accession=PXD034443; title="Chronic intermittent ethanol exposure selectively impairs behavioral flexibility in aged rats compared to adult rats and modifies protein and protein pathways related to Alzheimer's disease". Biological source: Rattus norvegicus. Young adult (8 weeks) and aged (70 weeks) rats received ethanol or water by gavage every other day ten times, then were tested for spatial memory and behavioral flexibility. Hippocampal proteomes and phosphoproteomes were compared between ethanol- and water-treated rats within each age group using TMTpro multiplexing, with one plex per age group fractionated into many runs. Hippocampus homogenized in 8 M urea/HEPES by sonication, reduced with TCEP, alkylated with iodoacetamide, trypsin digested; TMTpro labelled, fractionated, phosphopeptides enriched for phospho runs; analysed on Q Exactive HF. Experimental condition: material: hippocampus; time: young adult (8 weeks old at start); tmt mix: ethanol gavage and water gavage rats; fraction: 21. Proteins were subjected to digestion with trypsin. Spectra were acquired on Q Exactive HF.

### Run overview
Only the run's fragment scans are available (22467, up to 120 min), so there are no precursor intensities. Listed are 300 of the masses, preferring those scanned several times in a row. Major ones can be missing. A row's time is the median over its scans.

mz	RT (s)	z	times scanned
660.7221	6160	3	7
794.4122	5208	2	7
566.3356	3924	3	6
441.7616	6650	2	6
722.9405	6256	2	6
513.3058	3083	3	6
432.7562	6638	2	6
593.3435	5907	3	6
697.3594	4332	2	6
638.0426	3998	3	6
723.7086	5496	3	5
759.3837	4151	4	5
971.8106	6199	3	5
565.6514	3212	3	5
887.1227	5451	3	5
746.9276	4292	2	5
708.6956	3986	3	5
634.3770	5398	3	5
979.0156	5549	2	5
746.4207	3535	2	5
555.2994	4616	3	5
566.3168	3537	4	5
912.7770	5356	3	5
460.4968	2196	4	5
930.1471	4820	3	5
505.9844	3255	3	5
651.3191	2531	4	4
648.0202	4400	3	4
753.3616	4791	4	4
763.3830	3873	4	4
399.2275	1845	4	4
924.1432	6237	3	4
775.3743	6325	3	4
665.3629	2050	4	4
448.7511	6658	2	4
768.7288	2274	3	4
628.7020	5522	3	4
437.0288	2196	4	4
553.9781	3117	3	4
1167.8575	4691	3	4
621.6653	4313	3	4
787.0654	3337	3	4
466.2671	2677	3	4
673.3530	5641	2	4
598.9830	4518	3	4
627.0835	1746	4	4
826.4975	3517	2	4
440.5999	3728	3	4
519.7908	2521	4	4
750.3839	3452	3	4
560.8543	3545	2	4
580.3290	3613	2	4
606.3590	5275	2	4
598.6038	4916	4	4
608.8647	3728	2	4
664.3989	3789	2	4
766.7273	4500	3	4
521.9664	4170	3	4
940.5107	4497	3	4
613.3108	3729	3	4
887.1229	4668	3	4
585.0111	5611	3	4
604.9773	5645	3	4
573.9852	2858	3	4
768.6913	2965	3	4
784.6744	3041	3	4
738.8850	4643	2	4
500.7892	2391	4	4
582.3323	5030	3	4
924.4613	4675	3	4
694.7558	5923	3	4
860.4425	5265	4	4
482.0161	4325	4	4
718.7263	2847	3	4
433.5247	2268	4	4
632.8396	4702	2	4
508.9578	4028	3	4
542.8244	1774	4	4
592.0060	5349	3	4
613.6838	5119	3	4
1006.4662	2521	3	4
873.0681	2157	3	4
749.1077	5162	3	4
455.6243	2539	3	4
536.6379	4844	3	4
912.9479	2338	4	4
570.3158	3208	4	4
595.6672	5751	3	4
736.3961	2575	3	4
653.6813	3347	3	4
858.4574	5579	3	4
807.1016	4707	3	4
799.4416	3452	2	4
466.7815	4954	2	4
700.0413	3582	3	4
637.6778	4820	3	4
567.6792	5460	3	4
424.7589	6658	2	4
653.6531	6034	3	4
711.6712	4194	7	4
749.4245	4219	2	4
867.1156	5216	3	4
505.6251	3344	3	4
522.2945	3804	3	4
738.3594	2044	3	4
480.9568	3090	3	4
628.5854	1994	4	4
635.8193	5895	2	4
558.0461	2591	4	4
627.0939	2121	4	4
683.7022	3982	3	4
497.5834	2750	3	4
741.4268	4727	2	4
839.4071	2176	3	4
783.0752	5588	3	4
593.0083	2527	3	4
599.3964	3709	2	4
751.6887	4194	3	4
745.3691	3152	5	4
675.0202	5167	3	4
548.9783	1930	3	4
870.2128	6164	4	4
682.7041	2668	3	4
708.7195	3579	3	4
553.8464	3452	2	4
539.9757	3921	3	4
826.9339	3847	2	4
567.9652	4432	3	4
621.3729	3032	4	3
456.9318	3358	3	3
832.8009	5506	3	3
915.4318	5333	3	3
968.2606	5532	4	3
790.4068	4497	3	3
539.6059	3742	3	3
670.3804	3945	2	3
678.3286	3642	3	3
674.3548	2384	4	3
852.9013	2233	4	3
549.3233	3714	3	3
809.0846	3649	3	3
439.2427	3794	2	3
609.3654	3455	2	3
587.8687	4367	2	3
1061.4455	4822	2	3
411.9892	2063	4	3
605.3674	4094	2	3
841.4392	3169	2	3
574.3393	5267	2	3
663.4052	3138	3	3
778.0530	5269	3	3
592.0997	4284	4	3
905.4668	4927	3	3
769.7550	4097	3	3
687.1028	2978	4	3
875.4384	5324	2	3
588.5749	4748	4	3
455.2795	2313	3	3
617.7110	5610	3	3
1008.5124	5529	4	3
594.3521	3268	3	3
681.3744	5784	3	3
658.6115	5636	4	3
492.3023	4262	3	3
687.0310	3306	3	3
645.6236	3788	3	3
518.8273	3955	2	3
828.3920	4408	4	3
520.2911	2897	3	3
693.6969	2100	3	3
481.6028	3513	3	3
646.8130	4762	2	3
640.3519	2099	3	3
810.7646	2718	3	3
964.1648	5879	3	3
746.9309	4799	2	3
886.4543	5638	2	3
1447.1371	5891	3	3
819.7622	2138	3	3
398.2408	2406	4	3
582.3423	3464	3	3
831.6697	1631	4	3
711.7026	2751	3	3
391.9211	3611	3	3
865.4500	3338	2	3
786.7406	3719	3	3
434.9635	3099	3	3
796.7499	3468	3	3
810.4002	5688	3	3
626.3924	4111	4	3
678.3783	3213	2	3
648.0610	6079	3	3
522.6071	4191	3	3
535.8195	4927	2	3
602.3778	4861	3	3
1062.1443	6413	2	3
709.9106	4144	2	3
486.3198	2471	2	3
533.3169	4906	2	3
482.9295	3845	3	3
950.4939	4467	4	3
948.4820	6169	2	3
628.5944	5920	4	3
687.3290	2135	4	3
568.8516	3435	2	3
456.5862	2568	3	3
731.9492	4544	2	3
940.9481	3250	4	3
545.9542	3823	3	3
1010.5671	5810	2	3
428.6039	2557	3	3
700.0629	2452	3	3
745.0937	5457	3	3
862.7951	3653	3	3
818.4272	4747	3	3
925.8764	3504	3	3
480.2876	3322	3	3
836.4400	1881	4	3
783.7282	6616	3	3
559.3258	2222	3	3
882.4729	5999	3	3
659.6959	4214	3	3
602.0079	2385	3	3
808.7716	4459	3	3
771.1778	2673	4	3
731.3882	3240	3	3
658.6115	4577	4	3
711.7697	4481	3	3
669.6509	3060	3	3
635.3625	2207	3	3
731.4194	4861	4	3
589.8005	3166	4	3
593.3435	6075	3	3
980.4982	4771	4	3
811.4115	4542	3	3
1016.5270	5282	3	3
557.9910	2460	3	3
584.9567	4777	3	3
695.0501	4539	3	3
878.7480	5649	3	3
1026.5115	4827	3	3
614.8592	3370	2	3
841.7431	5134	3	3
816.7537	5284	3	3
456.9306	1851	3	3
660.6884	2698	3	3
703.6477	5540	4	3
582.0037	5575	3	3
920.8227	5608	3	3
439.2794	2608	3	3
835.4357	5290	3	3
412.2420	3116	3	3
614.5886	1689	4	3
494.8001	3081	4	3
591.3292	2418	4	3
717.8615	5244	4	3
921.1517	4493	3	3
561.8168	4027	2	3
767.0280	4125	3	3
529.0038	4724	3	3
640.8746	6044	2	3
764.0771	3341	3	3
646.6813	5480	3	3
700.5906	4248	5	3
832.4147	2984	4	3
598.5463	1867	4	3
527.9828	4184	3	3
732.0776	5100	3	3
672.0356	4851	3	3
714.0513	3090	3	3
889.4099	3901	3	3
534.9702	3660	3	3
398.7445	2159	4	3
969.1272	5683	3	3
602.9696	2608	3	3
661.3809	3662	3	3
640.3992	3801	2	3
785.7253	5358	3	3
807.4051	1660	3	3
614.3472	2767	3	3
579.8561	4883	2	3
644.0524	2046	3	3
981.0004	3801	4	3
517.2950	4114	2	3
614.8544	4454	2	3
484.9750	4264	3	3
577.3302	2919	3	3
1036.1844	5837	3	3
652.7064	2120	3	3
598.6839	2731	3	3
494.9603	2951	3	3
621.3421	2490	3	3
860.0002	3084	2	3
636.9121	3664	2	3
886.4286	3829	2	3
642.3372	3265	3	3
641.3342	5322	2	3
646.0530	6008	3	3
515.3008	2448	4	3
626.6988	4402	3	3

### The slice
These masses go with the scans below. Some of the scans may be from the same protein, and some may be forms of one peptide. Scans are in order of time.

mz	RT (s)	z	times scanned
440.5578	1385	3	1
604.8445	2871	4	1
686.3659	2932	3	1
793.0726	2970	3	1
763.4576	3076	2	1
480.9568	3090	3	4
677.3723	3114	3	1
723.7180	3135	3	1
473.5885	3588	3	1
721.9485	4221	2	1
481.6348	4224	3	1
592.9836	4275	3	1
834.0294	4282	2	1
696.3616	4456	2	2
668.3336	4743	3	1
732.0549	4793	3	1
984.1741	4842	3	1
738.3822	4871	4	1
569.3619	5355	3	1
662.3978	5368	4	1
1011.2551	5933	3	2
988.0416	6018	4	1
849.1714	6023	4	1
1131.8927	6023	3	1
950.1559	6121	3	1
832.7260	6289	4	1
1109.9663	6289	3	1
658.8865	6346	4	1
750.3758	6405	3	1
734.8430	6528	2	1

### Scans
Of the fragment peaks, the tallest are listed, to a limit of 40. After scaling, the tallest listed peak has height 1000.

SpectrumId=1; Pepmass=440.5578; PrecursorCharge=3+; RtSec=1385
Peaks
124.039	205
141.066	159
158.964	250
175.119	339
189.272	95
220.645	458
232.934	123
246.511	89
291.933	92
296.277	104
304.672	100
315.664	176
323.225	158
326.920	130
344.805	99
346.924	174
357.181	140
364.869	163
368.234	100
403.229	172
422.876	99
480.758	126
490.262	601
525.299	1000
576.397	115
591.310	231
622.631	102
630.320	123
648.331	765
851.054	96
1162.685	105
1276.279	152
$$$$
Plausible peptides:
1) (tmtpro)-YGM(ox)GTSVER - 99%
Assignments: b2 525.299, y6 648.331, y4 490.262, y1 175.119, y5 591.310, y6-H2O^2 315.664, y3 403.229, y6-H2O 630.320

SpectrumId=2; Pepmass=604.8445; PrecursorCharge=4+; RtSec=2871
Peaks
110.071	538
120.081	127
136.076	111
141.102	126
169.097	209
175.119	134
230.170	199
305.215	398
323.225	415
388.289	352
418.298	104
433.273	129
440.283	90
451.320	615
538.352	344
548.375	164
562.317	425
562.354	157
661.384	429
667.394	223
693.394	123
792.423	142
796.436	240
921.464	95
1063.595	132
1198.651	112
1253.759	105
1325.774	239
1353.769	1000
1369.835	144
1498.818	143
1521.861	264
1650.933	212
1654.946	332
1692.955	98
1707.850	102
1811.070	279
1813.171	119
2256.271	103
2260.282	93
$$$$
Plausible peptides:
1) (tmtpro)-QEVMEK(tmtpro)PAVEESK(tmtpro) - 99%
Assignments: b6 1353.769, y1 451.320, b3 661.384, b2 562.317, cleaved tag 305.215, y2 538.352, b8 1521.861, y4 796.436, a6 1325.774, y3 667.394, internal-PA 169.097, internal-EK(tmtpro) 562.354, b4 792.423, y7 1063.595, b1 433.273, internal-PA-CO 141.102, internal-MEK(tmtpro) 693.394, b5 921.464

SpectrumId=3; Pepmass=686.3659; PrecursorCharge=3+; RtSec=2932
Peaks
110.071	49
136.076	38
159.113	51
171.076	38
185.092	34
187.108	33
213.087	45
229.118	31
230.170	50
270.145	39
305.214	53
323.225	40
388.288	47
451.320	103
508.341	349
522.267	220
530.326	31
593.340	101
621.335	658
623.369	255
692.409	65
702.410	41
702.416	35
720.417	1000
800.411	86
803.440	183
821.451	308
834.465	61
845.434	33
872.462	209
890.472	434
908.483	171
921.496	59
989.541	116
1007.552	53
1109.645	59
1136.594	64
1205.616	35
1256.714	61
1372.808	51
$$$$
Plausible peptides:
1) (tmtpro)-GC(cam)VVTSVESNPDGK(tmtpro) - 99%
Assignments: b3 621.335, b6-H2O 890.472, y2 508.341, b5 821.451, y3 623.369, b2 522.267, b5-H2O 803.440, b6 908.483, b7-H2O 989.541, y1 451.320, a3 593.340, b8 1136.594, y5 834.465, y6 921.496, b7 1007.552, cleaved tag 305.214, internal-SV-CO 159.113, internal-PD 213.087, y4-H2O 702.410, b9-H2O 1205.616, internal-PD-CO 185.092, internal-SV 187.108, internal-VE 229.118

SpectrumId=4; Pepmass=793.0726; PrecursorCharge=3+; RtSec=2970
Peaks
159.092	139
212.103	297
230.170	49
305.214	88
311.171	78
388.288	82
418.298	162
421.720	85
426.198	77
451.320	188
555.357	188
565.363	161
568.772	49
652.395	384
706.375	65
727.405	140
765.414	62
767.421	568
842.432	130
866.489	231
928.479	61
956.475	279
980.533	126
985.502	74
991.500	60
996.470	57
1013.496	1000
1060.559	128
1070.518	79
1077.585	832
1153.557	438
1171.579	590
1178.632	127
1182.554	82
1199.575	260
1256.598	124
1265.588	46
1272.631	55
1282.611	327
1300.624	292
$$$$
Plausible peptides:
1) (tmtpro)-LHGDDNGWTPNVDSNK(tmtpro) - 99%
Assignments: b7 1013.496, y7 1077.585, a8 1171.579, y4 767.421, y3 652.395, b9-H2O 1282.611, internal-PN 212.103, b9 1300.624, b6 956.475, b8 1199.575, y5 866.489, b2 555.357, y1 451.320, b1 418.298, y2 565.363, b4 727.405, W immonium 159.092, b5 842.432, y7-NH3 1060.559, y8 1178.632, y6 980.533, cleaved tag 305.214, b5^2 421.720, b8-NH3 1182.554, internal-PNV 311.171, internal-PNVD 426.198, a7 985.502, a6 928.479, b7-NH3 996.470, a9 1272.631

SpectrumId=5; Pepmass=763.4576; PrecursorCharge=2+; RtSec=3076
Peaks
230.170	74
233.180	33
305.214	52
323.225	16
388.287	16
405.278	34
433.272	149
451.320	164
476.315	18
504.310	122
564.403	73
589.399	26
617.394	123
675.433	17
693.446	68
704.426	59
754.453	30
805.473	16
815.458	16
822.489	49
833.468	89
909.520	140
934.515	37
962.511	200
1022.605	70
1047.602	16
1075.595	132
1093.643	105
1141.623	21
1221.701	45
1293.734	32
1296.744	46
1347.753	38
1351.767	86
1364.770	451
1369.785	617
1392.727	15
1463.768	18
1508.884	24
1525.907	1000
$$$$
Plausible peptides:
1) (tmtpro)-QALSEEIK(tmtpro) - 99%
Assignments: precursor 1525.907, b6 962.511, y1 451.320, b1 433.272, y5 909.520, b7 1075.595, b3 617.394, b2 504.310, y7 1093.643, b5 833.468, y2 564.403, y6 1022.605, y3 693.446, b4 704.426, cleaved tag 305.214, y4 822.489, a6 934.515, a1 405.278, precursor-H2O^2 754.453, a3 589.399, a2 476.315, y3-H2O 675.433, a5 805.473, a7 1047.602, b5-H2O 815.458

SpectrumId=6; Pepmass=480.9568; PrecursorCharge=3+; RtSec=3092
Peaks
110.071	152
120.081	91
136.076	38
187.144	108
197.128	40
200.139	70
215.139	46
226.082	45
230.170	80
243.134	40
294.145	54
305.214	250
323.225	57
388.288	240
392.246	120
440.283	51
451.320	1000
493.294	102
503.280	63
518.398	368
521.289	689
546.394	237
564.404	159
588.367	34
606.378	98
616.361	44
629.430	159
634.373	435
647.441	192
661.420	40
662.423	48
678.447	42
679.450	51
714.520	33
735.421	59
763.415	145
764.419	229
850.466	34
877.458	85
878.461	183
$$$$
Plausible peptides:
1) (tmtpro)-SELENIK(tmtpro) - 80%
2) (tmtpro)-SEIENIK(tmtpro) - 15%
I/L variants: identical fragment masses.
Assignments, taking the likeliest candidate: y1 451.320, b2 521.289, b3 634.373, cleaved tag 305.214, y2-H2O 546.394, y2 564.404, b4 763.415, b1 392.246, a2 493.294, a3 606.378, b5 877.458, b2-H2O 503.280, a4 735.421, internal-EL-CO 215.139, b3-H2O 616.361, y3 678.447, y3-NH3 661.420, internal-EL 243.134

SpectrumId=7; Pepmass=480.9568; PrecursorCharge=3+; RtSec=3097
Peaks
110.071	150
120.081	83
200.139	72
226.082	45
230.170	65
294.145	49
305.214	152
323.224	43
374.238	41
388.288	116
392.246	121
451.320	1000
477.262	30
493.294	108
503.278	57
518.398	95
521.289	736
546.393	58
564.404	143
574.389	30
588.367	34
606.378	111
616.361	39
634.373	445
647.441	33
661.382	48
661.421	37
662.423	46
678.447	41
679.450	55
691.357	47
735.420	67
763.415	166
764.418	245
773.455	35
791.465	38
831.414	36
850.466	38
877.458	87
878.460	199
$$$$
Plausible peptides:
1) (tmtpro)-SELENIK(tmtpro) - 80%
2) (tmtpro)-SEIENIK(tmtpro) - 15%
I/L variants: identical fragment masses.
Assignments, taking the likeliest candidate: y1 451.320, b2 521.289, b3 634.373, b4 763.415, cleaved tag 305.214, y2 564.404, b1 392.246, a3 606.378, a2 493.294, b5 877.458, a4 735.420, y2-H2O 546.393, b2-H2O 503.278, y3 678.447, b3-H2O 616.361, y3-NH3 661.421

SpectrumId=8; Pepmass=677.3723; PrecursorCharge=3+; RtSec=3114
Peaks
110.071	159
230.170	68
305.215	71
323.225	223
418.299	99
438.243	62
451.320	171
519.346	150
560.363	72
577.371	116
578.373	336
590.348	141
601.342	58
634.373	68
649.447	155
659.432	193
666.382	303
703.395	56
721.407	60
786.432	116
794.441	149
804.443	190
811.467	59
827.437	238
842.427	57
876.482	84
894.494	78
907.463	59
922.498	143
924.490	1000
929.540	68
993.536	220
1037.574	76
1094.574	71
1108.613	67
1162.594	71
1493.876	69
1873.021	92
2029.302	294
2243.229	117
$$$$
Plausible peptides:
1) (tmtpro)-TLM(ox)QQALPPEAQQVR - 98%
Assignments: y8 924.490, b3 666.382, y7 827.437, b6 993.536, b2 519.346, b4 794.441, b5 922.498, y9 1037.574, cleaved tag 305.215, b6-CH4SO 929.540, y10 1108.613, y8-NH3 907.463, y5 601.342

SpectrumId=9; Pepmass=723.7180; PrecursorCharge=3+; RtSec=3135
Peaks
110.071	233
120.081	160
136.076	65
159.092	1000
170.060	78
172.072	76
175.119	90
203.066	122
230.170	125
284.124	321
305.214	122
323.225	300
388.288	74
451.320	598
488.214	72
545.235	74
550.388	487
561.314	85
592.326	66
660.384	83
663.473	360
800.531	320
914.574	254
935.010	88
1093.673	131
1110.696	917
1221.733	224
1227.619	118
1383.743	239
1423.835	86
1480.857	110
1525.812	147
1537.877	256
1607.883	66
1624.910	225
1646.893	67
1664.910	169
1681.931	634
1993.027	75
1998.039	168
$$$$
Plausible peptides:
1) DSVWGSGGGQQPVNHLVK(tmtpro) - 99%
Assignments: W immonium 159.092, y7 1110.696, y14 1681.931, y1 451.320, y2 550.388, y3 663.473, b3-H2O 284.124, y4 800.531, y12 1537.877, y5 914.574, H immonium 110.071, y13 1624.910, y8-NH3 1221.733, y14-NH3 1664.910, y7-NH3 1093.673, b2 203.066, cleaved tag 305.214, y11 1480.857, y10 1423.835, internal-PVNHL 561.314, internal-PVNHLV 660.384, internal-GGG 172.072, b5 545.235, b4 488.214, y13-NH3 1607.883

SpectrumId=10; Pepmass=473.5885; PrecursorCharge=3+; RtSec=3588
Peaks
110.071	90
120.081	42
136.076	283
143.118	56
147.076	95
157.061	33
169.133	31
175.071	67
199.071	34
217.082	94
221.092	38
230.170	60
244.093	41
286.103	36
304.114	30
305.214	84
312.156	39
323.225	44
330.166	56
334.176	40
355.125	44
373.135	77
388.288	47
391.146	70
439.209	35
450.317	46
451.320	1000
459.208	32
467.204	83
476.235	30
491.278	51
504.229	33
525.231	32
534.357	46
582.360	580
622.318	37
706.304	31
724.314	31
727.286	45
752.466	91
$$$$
Plausible peptides:
1) SSSEIYGLMK(tmtpro) - 99%
Assignments: y1 451.320, y2 582.360, Y immonium 136.076, a2 147.076, internal-SE 217.082, y4 752.466, cleaved tag 305.214, b4-H2O 373.135, b4 391.146, b2 175.071, internal-SEI 330.166, b3-H2O 244.093, internal-IYG 334.176, internal-SEI-H2O 312.156, internal-YG 221.092, internal-SSE-H2O 286.103, internal-SE-H2O 199.071, b5 504.229, b2-H2O 157.061, b7-H2O 706.304, b7 724.314, internal-SSE 304.114, a5 476.235

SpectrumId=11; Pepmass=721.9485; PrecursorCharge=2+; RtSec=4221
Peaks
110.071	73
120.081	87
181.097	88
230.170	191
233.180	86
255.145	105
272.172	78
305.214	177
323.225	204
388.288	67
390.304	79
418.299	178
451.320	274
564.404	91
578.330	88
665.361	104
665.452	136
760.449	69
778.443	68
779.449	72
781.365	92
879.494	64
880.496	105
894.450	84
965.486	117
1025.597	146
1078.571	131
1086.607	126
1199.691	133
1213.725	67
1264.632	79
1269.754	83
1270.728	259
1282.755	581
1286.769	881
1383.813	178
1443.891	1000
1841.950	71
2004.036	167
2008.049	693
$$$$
Plausible peptides:
1) (tmtpro)-LC(cam)SLTLK(tmtpro) - 99%
Assignments: y1 451.320, b1 418.299, cleaved tag 305.214, y6 1025.597, y3 665.452, b3 665.361, y2 564.404, b2 578.330, a1 390.304, b4 778.443, b5 879.494

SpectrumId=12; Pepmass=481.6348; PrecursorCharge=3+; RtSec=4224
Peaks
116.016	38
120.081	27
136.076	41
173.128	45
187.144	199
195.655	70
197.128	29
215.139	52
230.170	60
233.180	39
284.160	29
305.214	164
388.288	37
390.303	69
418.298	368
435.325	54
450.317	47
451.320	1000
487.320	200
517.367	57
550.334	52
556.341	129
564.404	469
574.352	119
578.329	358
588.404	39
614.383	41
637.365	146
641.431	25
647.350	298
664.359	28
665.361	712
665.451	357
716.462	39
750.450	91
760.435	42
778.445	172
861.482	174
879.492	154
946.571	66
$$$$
The same neutral mass as scan 11, at another charge and at about the same time. The peaks in common include scan 11's b1, b2, b3, b4, b5, y1, y2 and y3.
Plausible peptides:
1) (tmtpro)-LC(cam)SLTLK(tmtpro) - 99%
Assignments: y1 451.320, b3 665.361, y2 564.404, b1 418.298, b2 578.329, y3 665.451, b3-H2O 647.350, internal-LT-CO 187.144, b5-H2O 861.482, b4 778.445, cleaved tag 305.214, b5 879.492, a3 637.365, a4 750.450, a1 390.303, a2 550.334, internal-LT 215.139, b4-H2O 760.435, internal-LT-H2O 197.128

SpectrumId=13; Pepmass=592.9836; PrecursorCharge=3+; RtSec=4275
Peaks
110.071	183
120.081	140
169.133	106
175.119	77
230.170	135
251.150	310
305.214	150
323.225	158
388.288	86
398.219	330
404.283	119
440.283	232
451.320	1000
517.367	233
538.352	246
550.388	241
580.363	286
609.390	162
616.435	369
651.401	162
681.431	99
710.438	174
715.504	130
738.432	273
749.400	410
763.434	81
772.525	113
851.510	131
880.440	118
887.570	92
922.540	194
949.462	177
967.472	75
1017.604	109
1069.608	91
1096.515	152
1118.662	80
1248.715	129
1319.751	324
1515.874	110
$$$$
Plausible peptides:
1) (tmtpro)-TLDDMSEMVK(tmtpro) - 99%
Assignments: y1 451.320, b4 749.400, y2 550.388, b6-H2O 949.462, b7 1096.515, cleaved tag 305.214, b5 880.440, y3 681.431, b6 967.472

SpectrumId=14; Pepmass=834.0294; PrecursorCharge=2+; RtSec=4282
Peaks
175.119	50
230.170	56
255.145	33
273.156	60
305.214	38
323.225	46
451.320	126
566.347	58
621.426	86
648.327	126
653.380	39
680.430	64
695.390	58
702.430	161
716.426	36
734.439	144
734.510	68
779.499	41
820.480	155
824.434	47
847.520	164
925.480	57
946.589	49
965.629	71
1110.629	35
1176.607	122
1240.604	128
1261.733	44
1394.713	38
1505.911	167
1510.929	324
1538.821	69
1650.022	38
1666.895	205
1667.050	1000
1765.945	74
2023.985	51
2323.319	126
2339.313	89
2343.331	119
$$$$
Plausible peptides:
1) (tmtpro)-K(tmtpro)LDGFPLLR - 90%
Assignments: precursor 1667.050, y6 702.430, b3 965.629, y1 175.119, cleaved tag 305.214

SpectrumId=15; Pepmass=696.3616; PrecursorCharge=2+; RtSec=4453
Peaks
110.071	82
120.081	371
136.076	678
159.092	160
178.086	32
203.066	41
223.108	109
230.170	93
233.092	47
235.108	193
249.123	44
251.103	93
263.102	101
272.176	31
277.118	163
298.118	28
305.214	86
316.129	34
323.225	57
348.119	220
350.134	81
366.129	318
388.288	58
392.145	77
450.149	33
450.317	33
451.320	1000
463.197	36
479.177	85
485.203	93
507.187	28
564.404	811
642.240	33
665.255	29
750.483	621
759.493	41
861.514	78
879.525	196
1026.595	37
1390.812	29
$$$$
Plausible peptides:
1) YSDFEWLK(tmtpro) - 99%
Assignments: y1 451.320, y2 564.404, Y immonium 136.076, y3 750.483, F immonium 120.081, b3 366.129, b3-H2O 348.119, y4 879.525, internal-DF-CO 235.108, internal-FE 277.118, W immonium 159.092, a2 223.108, internal-DF 263.102, b2 251.103, cleaved tag 305.214, internal-SDFE 479.177, internal-SDF 350.134, y4-H2O 861.514, internal-DFE 392.145, b2-H2O 233.092, internal-FE-CO 249.123, internal-SD 203.066, y5 1026.595, internal-FEW 463.197, internal-EW 316.129, b5 642.240, internal-EW-H2O 298.118

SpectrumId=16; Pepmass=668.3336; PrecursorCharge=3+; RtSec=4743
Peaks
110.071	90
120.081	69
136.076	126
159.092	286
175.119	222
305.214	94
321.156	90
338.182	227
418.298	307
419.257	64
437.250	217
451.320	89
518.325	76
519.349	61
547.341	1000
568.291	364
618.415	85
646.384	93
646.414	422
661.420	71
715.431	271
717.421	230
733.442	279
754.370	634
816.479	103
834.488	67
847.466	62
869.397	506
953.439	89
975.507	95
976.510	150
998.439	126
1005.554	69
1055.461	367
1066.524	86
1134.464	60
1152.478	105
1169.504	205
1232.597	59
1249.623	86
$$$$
Plausible peptides:
1) (tmtpro)-LEVSTNGEDWMVYR - 99%
Assignments: b2 547.341, y5 754.370, y6 869.397, b3 646.414, y8 1055.461, y4 568.291, b1 418.298, W immonium 159.092, b4 733.442, b4-H2O 715.431, y2 338.182, y1 175.119, y3 437.250, y9 1169.504, Y immonium 136.076, y7 998.439, y9-NH3 1152.478, b5-H2O 816.479, cleaved tag 305.214, y2-NH3 321.156, b9 1249.623, a3 618.415, b7 1005.554, b5 834.488, a2 519.349, b9-NH3 1232.597

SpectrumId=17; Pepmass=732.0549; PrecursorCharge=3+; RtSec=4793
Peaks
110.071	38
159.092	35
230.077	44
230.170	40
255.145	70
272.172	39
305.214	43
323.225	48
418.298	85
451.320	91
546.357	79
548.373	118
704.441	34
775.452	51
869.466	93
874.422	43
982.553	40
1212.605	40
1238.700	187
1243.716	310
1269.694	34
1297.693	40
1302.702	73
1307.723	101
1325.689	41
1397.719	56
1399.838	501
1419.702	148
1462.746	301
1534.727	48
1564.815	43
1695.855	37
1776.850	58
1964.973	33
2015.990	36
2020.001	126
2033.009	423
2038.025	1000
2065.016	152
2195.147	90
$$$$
Plausible peptides:
1) (tmtpro)-ILEDQESALPAAMVQPR with a sodium ion in place of a proton (+21.982 Da) (unlocalised) - 90%
Assignments: y13 1419.702, y8 869.466, b1 418.298, y2-NH3 255.145, y16 1776.850, b4 775.452, y14 1534.727, b12 1564.815, cleaved tag 305.214, b9 1325.689, a9 1297.693, b8 1212.605, y9 982.553, y2 272.172, b13 1695.855

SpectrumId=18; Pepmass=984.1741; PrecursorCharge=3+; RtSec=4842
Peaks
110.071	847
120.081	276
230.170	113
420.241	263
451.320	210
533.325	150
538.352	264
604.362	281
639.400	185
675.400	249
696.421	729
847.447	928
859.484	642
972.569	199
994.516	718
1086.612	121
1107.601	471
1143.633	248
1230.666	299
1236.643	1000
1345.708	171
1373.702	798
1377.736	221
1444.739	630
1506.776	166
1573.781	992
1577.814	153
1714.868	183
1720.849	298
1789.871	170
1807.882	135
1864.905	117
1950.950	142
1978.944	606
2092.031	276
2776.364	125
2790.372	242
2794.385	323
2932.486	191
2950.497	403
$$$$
Plausible peptides:
1) (tmtpro)-DIAAGDFIEHAEFSGNLYGTSK(tmtpro) - 99%
Assignments: b9 1236.643, b12 1573.781, b6 847.447, H immonium 110.071, b10 1373.702, y4 696.421, b7 994.516, y5 859.484, b11 1444.739, b16 1978.944, b8 1107.601, precursor 2950.497, y9 1230.666, b13 1720.849, b3 604.362, b17 2092.031, F immonium 120.081, y2 538.352, b1 420.241, b4 675.400, y8 1143.633, y10 1377.736, y1 451.320, y6 972.569, y3 639.400, y13 1714.868, a10 1345.708, b14-H2O 1789.871, y11 1506.776, y12 1577.814, b2 533.325, a16 1950.950, b14 1807.882, y7 1086.612, b15 1864.905

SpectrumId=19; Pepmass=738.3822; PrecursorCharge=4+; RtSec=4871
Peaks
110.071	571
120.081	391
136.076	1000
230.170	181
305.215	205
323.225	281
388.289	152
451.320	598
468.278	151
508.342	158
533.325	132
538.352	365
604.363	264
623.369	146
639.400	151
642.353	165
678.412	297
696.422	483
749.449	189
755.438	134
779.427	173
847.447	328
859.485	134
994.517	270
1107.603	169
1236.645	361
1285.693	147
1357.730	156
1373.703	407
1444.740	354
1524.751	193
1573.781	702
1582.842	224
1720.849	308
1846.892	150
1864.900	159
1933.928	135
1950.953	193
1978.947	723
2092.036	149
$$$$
The same neutral mass as scan 18, at another charge and at about the same time. Recurring here: scan 18's b15, b16, b17, y1, y2, y3, y4 and y5.
Plausible peptides:
1) (tmtpro)-DIAAGDFIEHAEFSGNLYGTSK(tmtpro) - 99%
Assignments: Y immonium 136.076, b16 1978.947, b12 1573.781, y1 451.320, H immonium 110.071, y4 696.422, b10 1373.703, F immonium 120.081, y2 538.352, b9 1236.645, b11 1444.740, b6 847.447, b13 1720.849, y4-H2O 678.412, b7 994.517, b3 604.363, cleaved tag 305.215, a16 1950.953, b8 1107.603, b15 1864.900, y3 639.400, b15-H2O 1846.892, b17 2092.036, y5 859.485, b2 533.325

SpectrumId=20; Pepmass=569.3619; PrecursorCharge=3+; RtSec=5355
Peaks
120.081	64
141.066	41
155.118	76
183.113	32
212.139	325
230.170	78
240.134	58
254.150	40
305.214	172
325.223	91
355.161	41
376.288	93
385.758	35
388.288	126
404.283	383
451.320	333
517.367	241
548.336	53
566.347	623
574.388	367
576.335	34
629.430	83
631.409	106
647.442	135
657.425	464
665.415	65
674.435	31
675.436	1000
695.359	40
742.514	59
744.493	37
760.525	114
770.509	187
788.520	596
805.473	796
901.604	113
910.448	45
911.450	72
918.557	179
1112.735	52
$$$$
Plausible peptides:
1) (tmtpro)-VIGTLLGT(-h2o)VDK(tmtpro) - 90%
Assignments: b4 675.436, y5 805.473, y2 566.347, b5 788.520, b4-H2O 657.425, b1 404.283, b3 574.388, y1 451.320, b2 517.367, b5-H2O 770.509, y6 918.557, cleaved tag 305.214, a4 647.442, a5 760.525, b6 901.604, a1 376.288, internal-T(-h2o)V-CO 155.118, y3 665.415, internal-GT(-h2o)V 240.134, y2-H2O 548.336, internal-GT(-h2o)VD 355.161, internal-GT(-h2o) 141.066, internal-LGT(-h2o) 254.150, internal-T(-h2o)V 183.113

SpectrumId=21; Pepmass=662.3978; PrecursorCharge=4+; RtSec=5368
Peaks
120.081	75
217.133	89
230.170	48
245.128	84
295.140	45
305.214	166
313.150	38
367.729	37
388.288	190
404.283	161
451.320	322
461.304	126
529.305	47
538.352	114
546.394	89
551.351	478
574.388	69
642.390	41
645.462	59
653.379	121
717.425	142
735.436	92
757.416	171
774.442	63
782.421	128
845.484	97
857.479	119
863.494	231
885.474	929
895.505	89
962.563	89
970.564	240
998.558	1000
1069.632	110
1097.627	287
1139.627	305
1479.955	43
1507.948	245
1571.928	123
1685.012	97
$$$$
Plausible peptides:
1) (tmtpro)-VFPSQVLK(tmtpro)PFLEDSK(tmtpro) - 99%
Assignments: b2 551.351, y1 451.320, y7 1139.627, b8 1507.948, b5 863.494, cleaved tag 305.214, b1 404.283, b4-H2O 717.425, y4 782.421, y8 1571.928, y3 653.379, y2 538.352, b5-H2O 845.484, y9 1685.012, b4 735.436, b6 962.563, y5 895.505, internal-LK(tmtpro) 546.394, internal-FP-CO 217.133, internal-FP 245.128, F immonium 120.081, internal-VLK(tmtpro) 645.462, internal-PSQ-H2O 295.140, a8 1479.955, internal-PSQ 313.150

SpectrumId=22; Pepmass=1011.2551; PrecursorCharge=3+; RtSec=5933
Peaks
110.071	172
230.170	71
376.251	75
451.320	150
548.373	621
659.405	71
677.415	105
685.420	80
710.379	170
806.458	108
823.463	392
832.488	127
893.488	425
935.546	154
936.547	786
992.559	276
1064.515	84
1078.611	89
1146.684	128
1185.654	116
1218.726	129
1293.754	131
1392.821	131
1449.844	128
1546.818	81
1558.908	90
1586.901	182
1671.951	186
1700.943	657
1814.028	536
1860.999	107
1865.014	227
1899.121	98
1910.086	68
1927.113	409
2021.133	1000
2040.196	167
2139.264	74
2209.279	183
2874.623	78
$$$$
Plausible peptides:
1) (tmtpro)-YQNLLPLFVGHNLLLVSEEPK(tmtpro) - 99%
Assignments: b5 936.547, b12 1700.943, y2 548.373, b13 1814.028, y5 893.488, b14 1927.113, b4 823.463, y6 992.559, y17 2209.279, b11 1586.901, H immonium 110.071, b3 710.379, b15 2040.196, y1 451.320, b9 1392.821, b8 1293.754, y8 1218.726, b7 1146.684, b10 1449.844, y4 806.458, y3 677.415, a14 1899.121, a11 1558.908, b16 2139.264, y3-H2O 659.405, b14-NH3 1910.086

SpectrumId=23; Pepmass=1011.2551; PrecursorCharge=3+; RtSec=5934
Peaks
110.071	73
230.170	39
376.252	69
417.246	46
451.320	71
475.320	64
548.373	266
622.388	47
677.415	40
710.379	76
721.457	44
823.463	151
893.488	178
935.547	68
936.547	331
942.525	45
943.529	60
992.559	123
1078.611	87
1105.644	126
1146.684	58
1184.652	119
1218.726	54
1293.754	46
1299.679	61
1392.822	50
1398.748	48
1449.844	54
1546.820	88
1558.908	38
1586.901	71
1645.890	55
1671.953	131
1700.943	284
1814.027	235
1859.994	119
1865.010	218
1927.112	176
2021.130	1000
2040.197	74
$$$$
The same precursor as scan 22 and at about the same time. Recurring here: scan 22's b14, b15, y1, y2, y3, y5, y6 and y8.
Plausible peptides:
1) (tmtpro)-YQNLLPLFVGHNLLLVSEEPK(tmtpro) - 99%
Assignments: b5 936.547, b12 1700.943, y2 548.373, b13 1814.027, y5 893.488, b14 1927.112, b4 823.463, y7 1105.644, y6 992.559, b3 710.379, b15 2040.197, H immonium 110.071, y1 451.320, b11 1586.901, b7 1146.684, y8 1218.726, b10 1449.844, b9 1392.822, b8 1293.754, y3 677.415, a11 1558.908

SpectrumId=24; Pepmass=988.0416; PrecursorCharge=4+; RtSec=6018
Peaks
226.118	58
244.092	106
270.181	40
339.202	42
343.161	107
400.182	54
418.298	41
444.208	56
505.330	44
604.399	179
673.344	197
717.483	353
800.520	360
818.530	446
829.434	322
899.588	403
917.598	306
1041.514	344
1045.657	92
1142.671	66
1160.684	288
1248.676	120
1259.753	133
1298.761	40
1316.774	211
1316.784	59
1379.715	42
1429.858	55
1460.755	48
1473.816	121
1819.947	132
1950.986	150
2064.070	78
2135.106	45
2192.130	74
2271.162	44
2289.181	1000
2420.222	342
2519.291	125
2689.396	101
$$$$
Plausible peptides:
1) (tmtpro)-LSVLTVQDVGLVMPGAIMC(cam)SVK(tmtpro)PDGVPQLC(cam)R isolated at M+1 - 99%
Assignments: y18 2289.181, b5 818.530, b6-H2O 899.588, b5-H2O 800.520, b4 717.483, y9 1041.514, y19 2420.222, y7 829.434, b6 917.598, b8 1160.684, b10 1316.774, y5 673.344, b3 604.399, y14 1950.986, b9 1259.753, y13 1819.947, y20 2519.291, y10 1473.816, internal-VQD 343.161, internal-QD 244.092, y22 2689.396, b7 1045.657, y15 2064.070, y17 2192.130, b8-H2O 1142.671, internal-PQ 226.118, internal-TVQD 444.208, b11 1429.858, internal-QDVG 400.182, y16 2135.106, y18-H2O 2271.162, b2 505.330, internal-PQL 339.202, b1 418.298, internal-VGL 270.181, b10-H2O 1298.761

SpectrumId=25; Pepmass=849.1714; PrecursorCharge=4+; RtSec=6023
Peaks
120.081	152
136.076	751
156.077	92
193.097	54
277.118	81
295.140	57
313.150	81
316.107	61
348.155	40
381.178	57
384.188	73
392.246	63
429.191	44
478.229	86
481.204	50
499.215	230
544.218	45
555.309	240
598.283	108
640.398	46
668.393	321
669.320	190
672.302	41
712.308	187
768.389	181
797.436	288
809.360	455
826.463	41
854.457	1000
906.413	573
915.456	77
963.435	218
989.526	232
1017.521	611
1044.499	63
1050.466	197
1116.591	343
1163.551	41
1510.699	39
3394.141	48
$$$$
Plausible peptides:
1) (tmtpro)-SYIEGYVPSQADVAVFEAISGPPPADLC(cam)H - 99%
Assignments: b5 854.457, Y immonium 136.076, b6 1017.521, y8 906.413, y7 809.360, b7 1116.591, b3 668.393, b4 797.436, b2 555.309, a6 989.526, internal-PSQAD 499.215, y9 963.435, y10 1050.466, y6 712.308, F immonium 120.081, internal-PSQADV 598.283, y1 156.077, internal-PPPAD 478.229, internal-PSQ 313.150, internal-FE 277.118, internal-PSQA 384.188, b1 392.246, y2 316.107, internal-PPAD 381.178, internal-PSQ-H2O 295.140, a3 640.398, y4 544.218, y3 429.191, a5 826.463, y11 1163.551, internal-FEA 348.155, y14 1510.699

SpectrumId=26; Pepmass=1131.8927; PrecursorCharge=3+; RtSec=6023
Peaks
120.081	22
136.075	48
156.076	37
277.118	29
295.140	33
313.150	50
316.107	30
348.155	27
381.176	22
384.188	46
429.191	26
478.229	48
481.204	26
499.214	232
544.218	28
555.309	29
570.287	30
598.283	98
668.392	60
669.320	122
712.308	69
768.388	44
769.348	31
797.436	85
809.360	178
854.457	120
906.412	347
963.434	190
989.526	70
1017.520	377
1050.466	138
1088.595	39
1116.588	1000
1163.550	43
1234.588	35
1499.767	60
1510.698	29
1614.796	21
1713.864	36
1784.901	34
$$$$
Same neutral mass as scan 25, at another charge and at about the same time. Recurring here: that scan's y4, y6, y7, y8, y9, y10, y11 and y14.
Plausible peptides:
1) (tmtpro)-SYIEGYVPSQADVAVFEAISGPPPADLC(cam)H - 99%
Assignments: b7 1116.588, b6 1017.520, y8 906.412, internal-PSQAD 499.214, y9 963.434, y7 809.360, y10 1050.466, b5 854.457, internal-PSQADV 598.283, b4 797.436, a6 989.526, y6 712.308, b3 668.392, b11 1499.767, internal-PSQ 313.150, Y immonium 136.075, internal-PPPAD 478.229, internal-PSQA 384.188, y11 1163.550, a7 1088.595, y1 156.076, b13 1713.864, y12 1234.588, b14 1784.901, internal-PSQ-H2O 295.140, y2 316.107, y14 1510.698, b2 555.309, internal-FE 277.118, y4 544.218, internal-FEA 348.155, y3 429.191, F immonium 120.081, internal-PPAD 381.176, b12 1614.796

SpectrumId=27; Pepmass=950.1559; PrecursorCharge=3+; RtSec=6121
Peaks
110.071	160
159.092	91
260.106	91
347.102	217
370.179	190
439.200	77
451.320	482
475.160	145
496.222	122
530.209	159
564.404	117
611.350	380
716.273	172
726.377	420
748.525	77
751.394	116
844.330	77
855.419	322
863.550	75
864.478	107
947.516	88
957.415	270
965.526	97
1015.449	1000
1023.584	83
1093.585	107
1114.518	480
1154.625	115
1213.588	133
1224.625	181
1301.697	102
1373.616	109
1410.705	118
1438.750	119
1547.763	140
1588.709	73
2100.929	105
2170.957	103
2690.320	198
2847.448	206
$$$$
Plausible peptides:
1) (tmtpro)-GPEYLTQMWHFMC(cam)DALIK(tmtpro) - 99%
Assignments: y1 451.320, internal-C(cam)DA 347.102, b8 1224.625, H immonium 110.071, b10 1547.763, y9 1438.750, b9 1410.705, y2 564.404, b4 751.394, y7 1154.625, b7 1093.585, b5 864.478, b14 2100.929, y8 1301.697, b6 965.526, W immonium 159.092, b6-H2O 947.516, y6 1023.584, y4 748.525, y5 863.550

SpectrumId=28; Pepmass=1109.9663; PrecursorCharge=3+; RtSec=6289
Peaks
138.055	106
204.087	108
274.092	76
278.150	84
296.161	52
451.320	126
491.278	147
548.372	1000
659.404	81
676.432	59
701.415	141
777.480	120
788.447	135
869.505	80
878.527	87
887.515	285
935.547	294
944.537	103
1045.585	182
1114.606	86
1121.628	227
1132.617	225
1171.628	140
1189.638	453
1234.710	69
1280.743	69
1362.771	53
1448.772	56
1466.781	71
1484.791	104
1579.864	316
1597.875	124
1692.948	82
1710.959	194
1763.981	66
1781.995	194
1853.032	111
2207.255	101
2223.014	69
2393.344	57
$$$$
Plausible peptides:
1) (tmtpro)-GEPLSVGTSGPPTLLAALQLWGTTQPK(tmtpro) - 99%
Assignments: y2 548.372, b10 1189.638, b14-H2O 1579.864, y6 935.547, b6 887.515, y7 1121.628, b9 1132.617, b15 1710.959, b16 1781.995, b8 1045.585, b2 491.278, b4 701.415, b10-H2O 1171.628, b5 788.447, y1 451.320, b14 1597.875, y4 777.480, b17 1853.032, b13 1484.791, b7 944.537, b20 2207.255, y5 878.527, b9-H2O 1114.606, internal-PPT-H2O 278.150, b15-H2O 1692.948, y3-NH3 659.404, b6-H2O 869.505, b13-H2O 1466.781, y8 1234.710, b16-H2O 1763.981, y3 676.432, b21 2393.344, y9 1362.771, internal-PPT 296.161

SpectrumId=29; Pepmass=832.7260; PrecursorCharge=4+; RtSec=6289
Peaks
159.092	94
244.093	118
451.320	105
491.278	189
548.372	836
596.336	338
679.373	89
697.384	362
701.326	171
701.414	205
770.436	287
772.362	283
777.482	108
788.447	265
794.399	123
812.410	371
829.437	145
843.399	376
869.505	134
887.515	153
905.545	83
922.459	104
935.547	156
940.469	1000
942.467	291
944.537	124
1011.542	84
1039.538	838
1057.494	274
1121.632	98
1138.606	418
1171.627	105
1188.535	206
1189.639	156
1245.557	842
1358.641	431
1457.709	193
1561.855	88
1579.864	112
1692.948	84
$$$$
The same neutral mass as scan 28, at another charge and at about the same time. Shared peaks include scan 28's b6, b7, b10, y1, y2, y4, y6 and y7.
Plausible peptides:
1) (tmtpro)-GEPLSVGTSGPPTLLAALQLWGTTQPK(tmtpro) - 90%
Assignments: y2 548.372, b5-H2O 770.436, b5 788.447, b4 701.414, b2 491.278, y6 935.547, b10 1189.639, b6 887.515, b6-H2O 869.505, b7 944.537, b14-H2O 1579.864, y4 777.482, b10-H2O 1171.627, y1 451.320, y7 1121.632, W immonium 159.092, b15-H2O 1692.948
Likely also present: (tmtpro)-AGYTDQVVIGMDVAASEFYR, charge 3, m/z 832.75; its peaks: b3 596.336, b4 697.384, y5 701.326, y6 772.362, b5 812.410, y7 843.399, b6 940.469, y8 942.467, b7 1039.538, y9 1057.494, b8 1138.606, y10 1188.535, y11 1245.557, y12 1358.641, y13 1457.709

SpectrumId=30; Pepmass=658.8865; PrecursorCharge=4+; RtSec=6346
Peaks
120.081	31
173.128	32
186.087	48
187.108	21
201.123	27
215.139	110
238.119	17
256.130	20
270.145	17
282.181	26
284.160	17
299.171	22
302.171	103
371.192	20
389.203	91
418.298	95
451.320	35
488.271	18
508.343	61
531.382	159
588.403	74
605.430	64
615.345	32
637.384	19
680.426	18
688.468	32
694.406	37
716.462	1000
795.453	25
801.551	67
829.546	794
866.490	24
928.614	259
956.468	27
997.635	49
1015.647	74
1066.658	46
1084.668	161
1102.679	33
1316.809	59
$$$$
Plausible peptides:
1) VTLTLPVLNAAQSVIFVATGEGK(tmtpro) - 85%
Assignments: y2 508.343, y4 694.406, y1 451.320, a2 173.128, F immonium 120.081, b2 201.123, y5 795.453, y6 866.490, y3 637.384

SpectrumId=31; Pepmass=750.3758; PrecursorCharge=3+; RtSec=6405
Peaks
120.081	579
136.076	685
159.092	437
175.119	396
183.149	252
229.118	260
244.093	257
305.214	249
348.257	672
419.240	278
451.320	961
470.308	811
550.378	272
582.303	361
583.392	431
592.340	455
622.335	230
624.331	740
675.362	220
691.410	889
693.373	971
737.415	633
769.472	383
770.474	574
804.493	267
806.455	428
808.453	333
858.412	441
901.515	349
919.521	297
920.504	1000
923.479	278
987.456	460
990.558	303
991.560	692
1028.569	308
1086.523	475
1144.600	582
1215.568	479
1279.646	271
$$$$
Plausible peptides:
1) (tmtpro)-DGFLADQLDPIYVAYNM - 90%
Assignments: b3 624.331, Y immonium 136.076, b4 737.415, F immonium 120.081, b5 808.453, b6 923.479, b9 1279.646, cleaved tag 305.214

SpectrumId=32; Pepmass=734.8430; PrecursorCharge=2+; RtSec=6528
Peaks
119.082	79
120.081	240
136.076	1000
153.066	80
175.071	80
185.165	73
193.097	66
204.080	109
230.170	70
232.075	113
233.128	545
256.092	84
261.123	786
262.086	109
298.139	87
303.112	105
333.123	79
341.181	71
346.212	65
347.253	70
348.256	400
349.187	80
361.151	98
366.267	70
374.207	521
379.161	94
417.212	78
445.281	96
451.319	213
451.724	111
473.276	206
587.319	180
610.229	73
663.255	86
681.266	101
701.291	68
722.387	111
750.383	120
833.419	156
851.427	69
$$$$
Plausible peptides: no reliable match

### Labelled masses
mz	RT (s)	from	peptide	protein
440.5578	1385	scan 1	(tmtpro)-YGM(ox)GTSVER	Pdha1
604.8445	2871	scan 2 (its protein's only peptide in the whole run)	(tmtpro)-QEVMEK(tmtpro)PAVEESK(tmtpro)	Cacna1c (rests on one peptide)
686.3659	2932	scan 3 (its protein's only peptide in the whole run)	(tmtpro)-GC(cam)VVTSVESNPDGK(tmtpro)	Plek (rests on one peptide)
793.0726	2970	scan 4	(tmtpro)-LHGDDNGWTPNVDSNK(tmtpro)	Nrp2
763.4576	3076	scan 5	(tmtpro)-QALSEEIK(tmtpro)	Guk1
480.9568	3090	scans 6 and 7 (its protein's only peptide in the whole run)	(tmtpro)-SELENIK(tmtpro) (I or L uncertain)	Sgpl1 (or a close relative) (rests on one peptide)
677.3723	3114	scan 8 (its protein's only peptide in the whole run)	(tmtpro)-TLM(ox)QQALPPEAQQVR	Gga1 (rests on one peptide)
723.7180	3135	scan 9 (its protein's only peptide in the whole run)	DSVWGSGGGQQPVNHLVK(tmtpro)	Pdcd4 (rests on one peptide)
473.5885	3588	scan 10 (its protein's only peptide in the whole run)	SSSEIYGLMK(tmtpro)	Gk (rests on one peptide)
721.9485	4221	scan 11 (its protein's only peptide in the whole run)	(tmtpro)-LC(cam)SLTLK(tmtpro)	Pacs2 (rests on one peptide)
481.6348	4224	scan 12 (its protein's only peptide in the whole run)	(tmtpro)-LC(cam)SLTLK(tmtpro)	Pacs2 (rests on one peptide)
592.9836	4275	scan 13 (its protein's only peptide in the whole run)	(tmtpro)-TLDDMSEMVK(tmtpro)	Ift81 (rests on one peptide)
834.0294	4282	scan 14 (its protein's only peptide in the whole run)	(tmtpro)-K(tmtpro)LDGFPLLR	Snrpa1 (rests on one peptide)
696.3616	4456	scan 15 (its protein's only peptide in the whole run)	YSDFEWLK(tmtpro)	RCG36369, isoform CRA_b (A6IQ98) (rests on one peptide)
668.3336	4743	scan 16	(tmtpro)-LEVSTNGEDWMVYR	Nrp2
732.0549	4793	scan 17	(tmtpro)-ILEDQESALPAAMVQPR, carrying a sodium ion in place of a proton (+21.982 Da) at an undetermined site	Pgls
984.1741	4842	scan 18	(tmtpro)-DIAAGDFIEHAEFSGNLYGTSK(tmtpro)	Guk1
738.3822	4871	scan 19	(tmtpro)-DIAAGDFIEHAEFSGNLYGTSK(tmtpro)	Guk1
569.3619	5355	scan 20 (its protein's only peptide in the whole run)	(tmtpro)-VIGTLLGT(-h2o)VDK(tmtpro)	Eif3f (rests on one peptide)
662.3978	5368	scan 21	(tmtpro)-VFPSQVLK(tmtpro)PFLEDSK(tmtpro)	Mrpl10
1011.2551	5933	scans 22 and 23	(tmtpro)-YQNLLPLFVGHNLLLVSEEPK(tmtpro)	Mrpl10
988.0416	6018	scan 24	(tmtpro)-LSVLTVQDVGLVMPGAIMC(cam)SVK(tmtpro)PDGVPQLC(cam)R isolated at M+1	Dip2c
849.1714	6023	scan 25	(tmtpro)-SYIEGYVPSQADVAVFEAISGPPPADLC(cam)H	Eef1b2
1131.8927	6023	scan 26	(tmtpro)-SYIEGYVPSQADVAVFEAISGPPPADLC(cam)H	Eef1b2
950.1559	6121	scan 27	(tmtpro)-GPEYLTQMWHFMC(cam)DALIK(tmtpro)	Ipo5
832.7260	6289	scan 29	(tmtpro)-GEPLSVGTSGPPTLLAALQLWGTTQPK(tmtpro)	a variant or close relative of Dip2c
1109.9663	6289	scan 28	(tmtpro)-GEPLSVGTSGPPTLLAALQLWGTTQPK(tmtpro)	a variant or close relative of Dip2c
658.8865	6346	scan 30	VTLTLPVLNAAQSVIFVATGEGK(tmtpro)	Pgls
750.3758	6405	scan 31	(tmtpro)-DGFLADQLDPIYVAYNM	Dip2c
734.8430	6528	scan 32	unlabelled	-

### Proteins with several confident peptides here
- Scans 4 and 16: 2 peptides of Neuropilin-2 (Nrp2, O35276). These scans cover residues 311-326 and 363-376 of its 925 residues.
- Scans 5, 18 and 19: 2 peptides of Guanylate kinase (Guk1, A6HEY0). These scans cover residues 85-106 and 204-211 of its 219 residues.
- Scans 17 and 30: 2 peptides of 6-phosphogluconolactonase (Pgls, P85971). These scans cover residues 186-208 and 215-231 of its 257 residues.
- Scans 21, 22 and 23: 2 peptides of Large ribosomal subunit protein uL10m (Mrpl10, P0C2C4). These scans cover residues 126-161 of its 263 residues.
- Scans 24, 28, 29 and 31: 3 peptides of Disco-interacting protein 2 homolog C (Dip2c, D3ZZB0) or of its close relatives.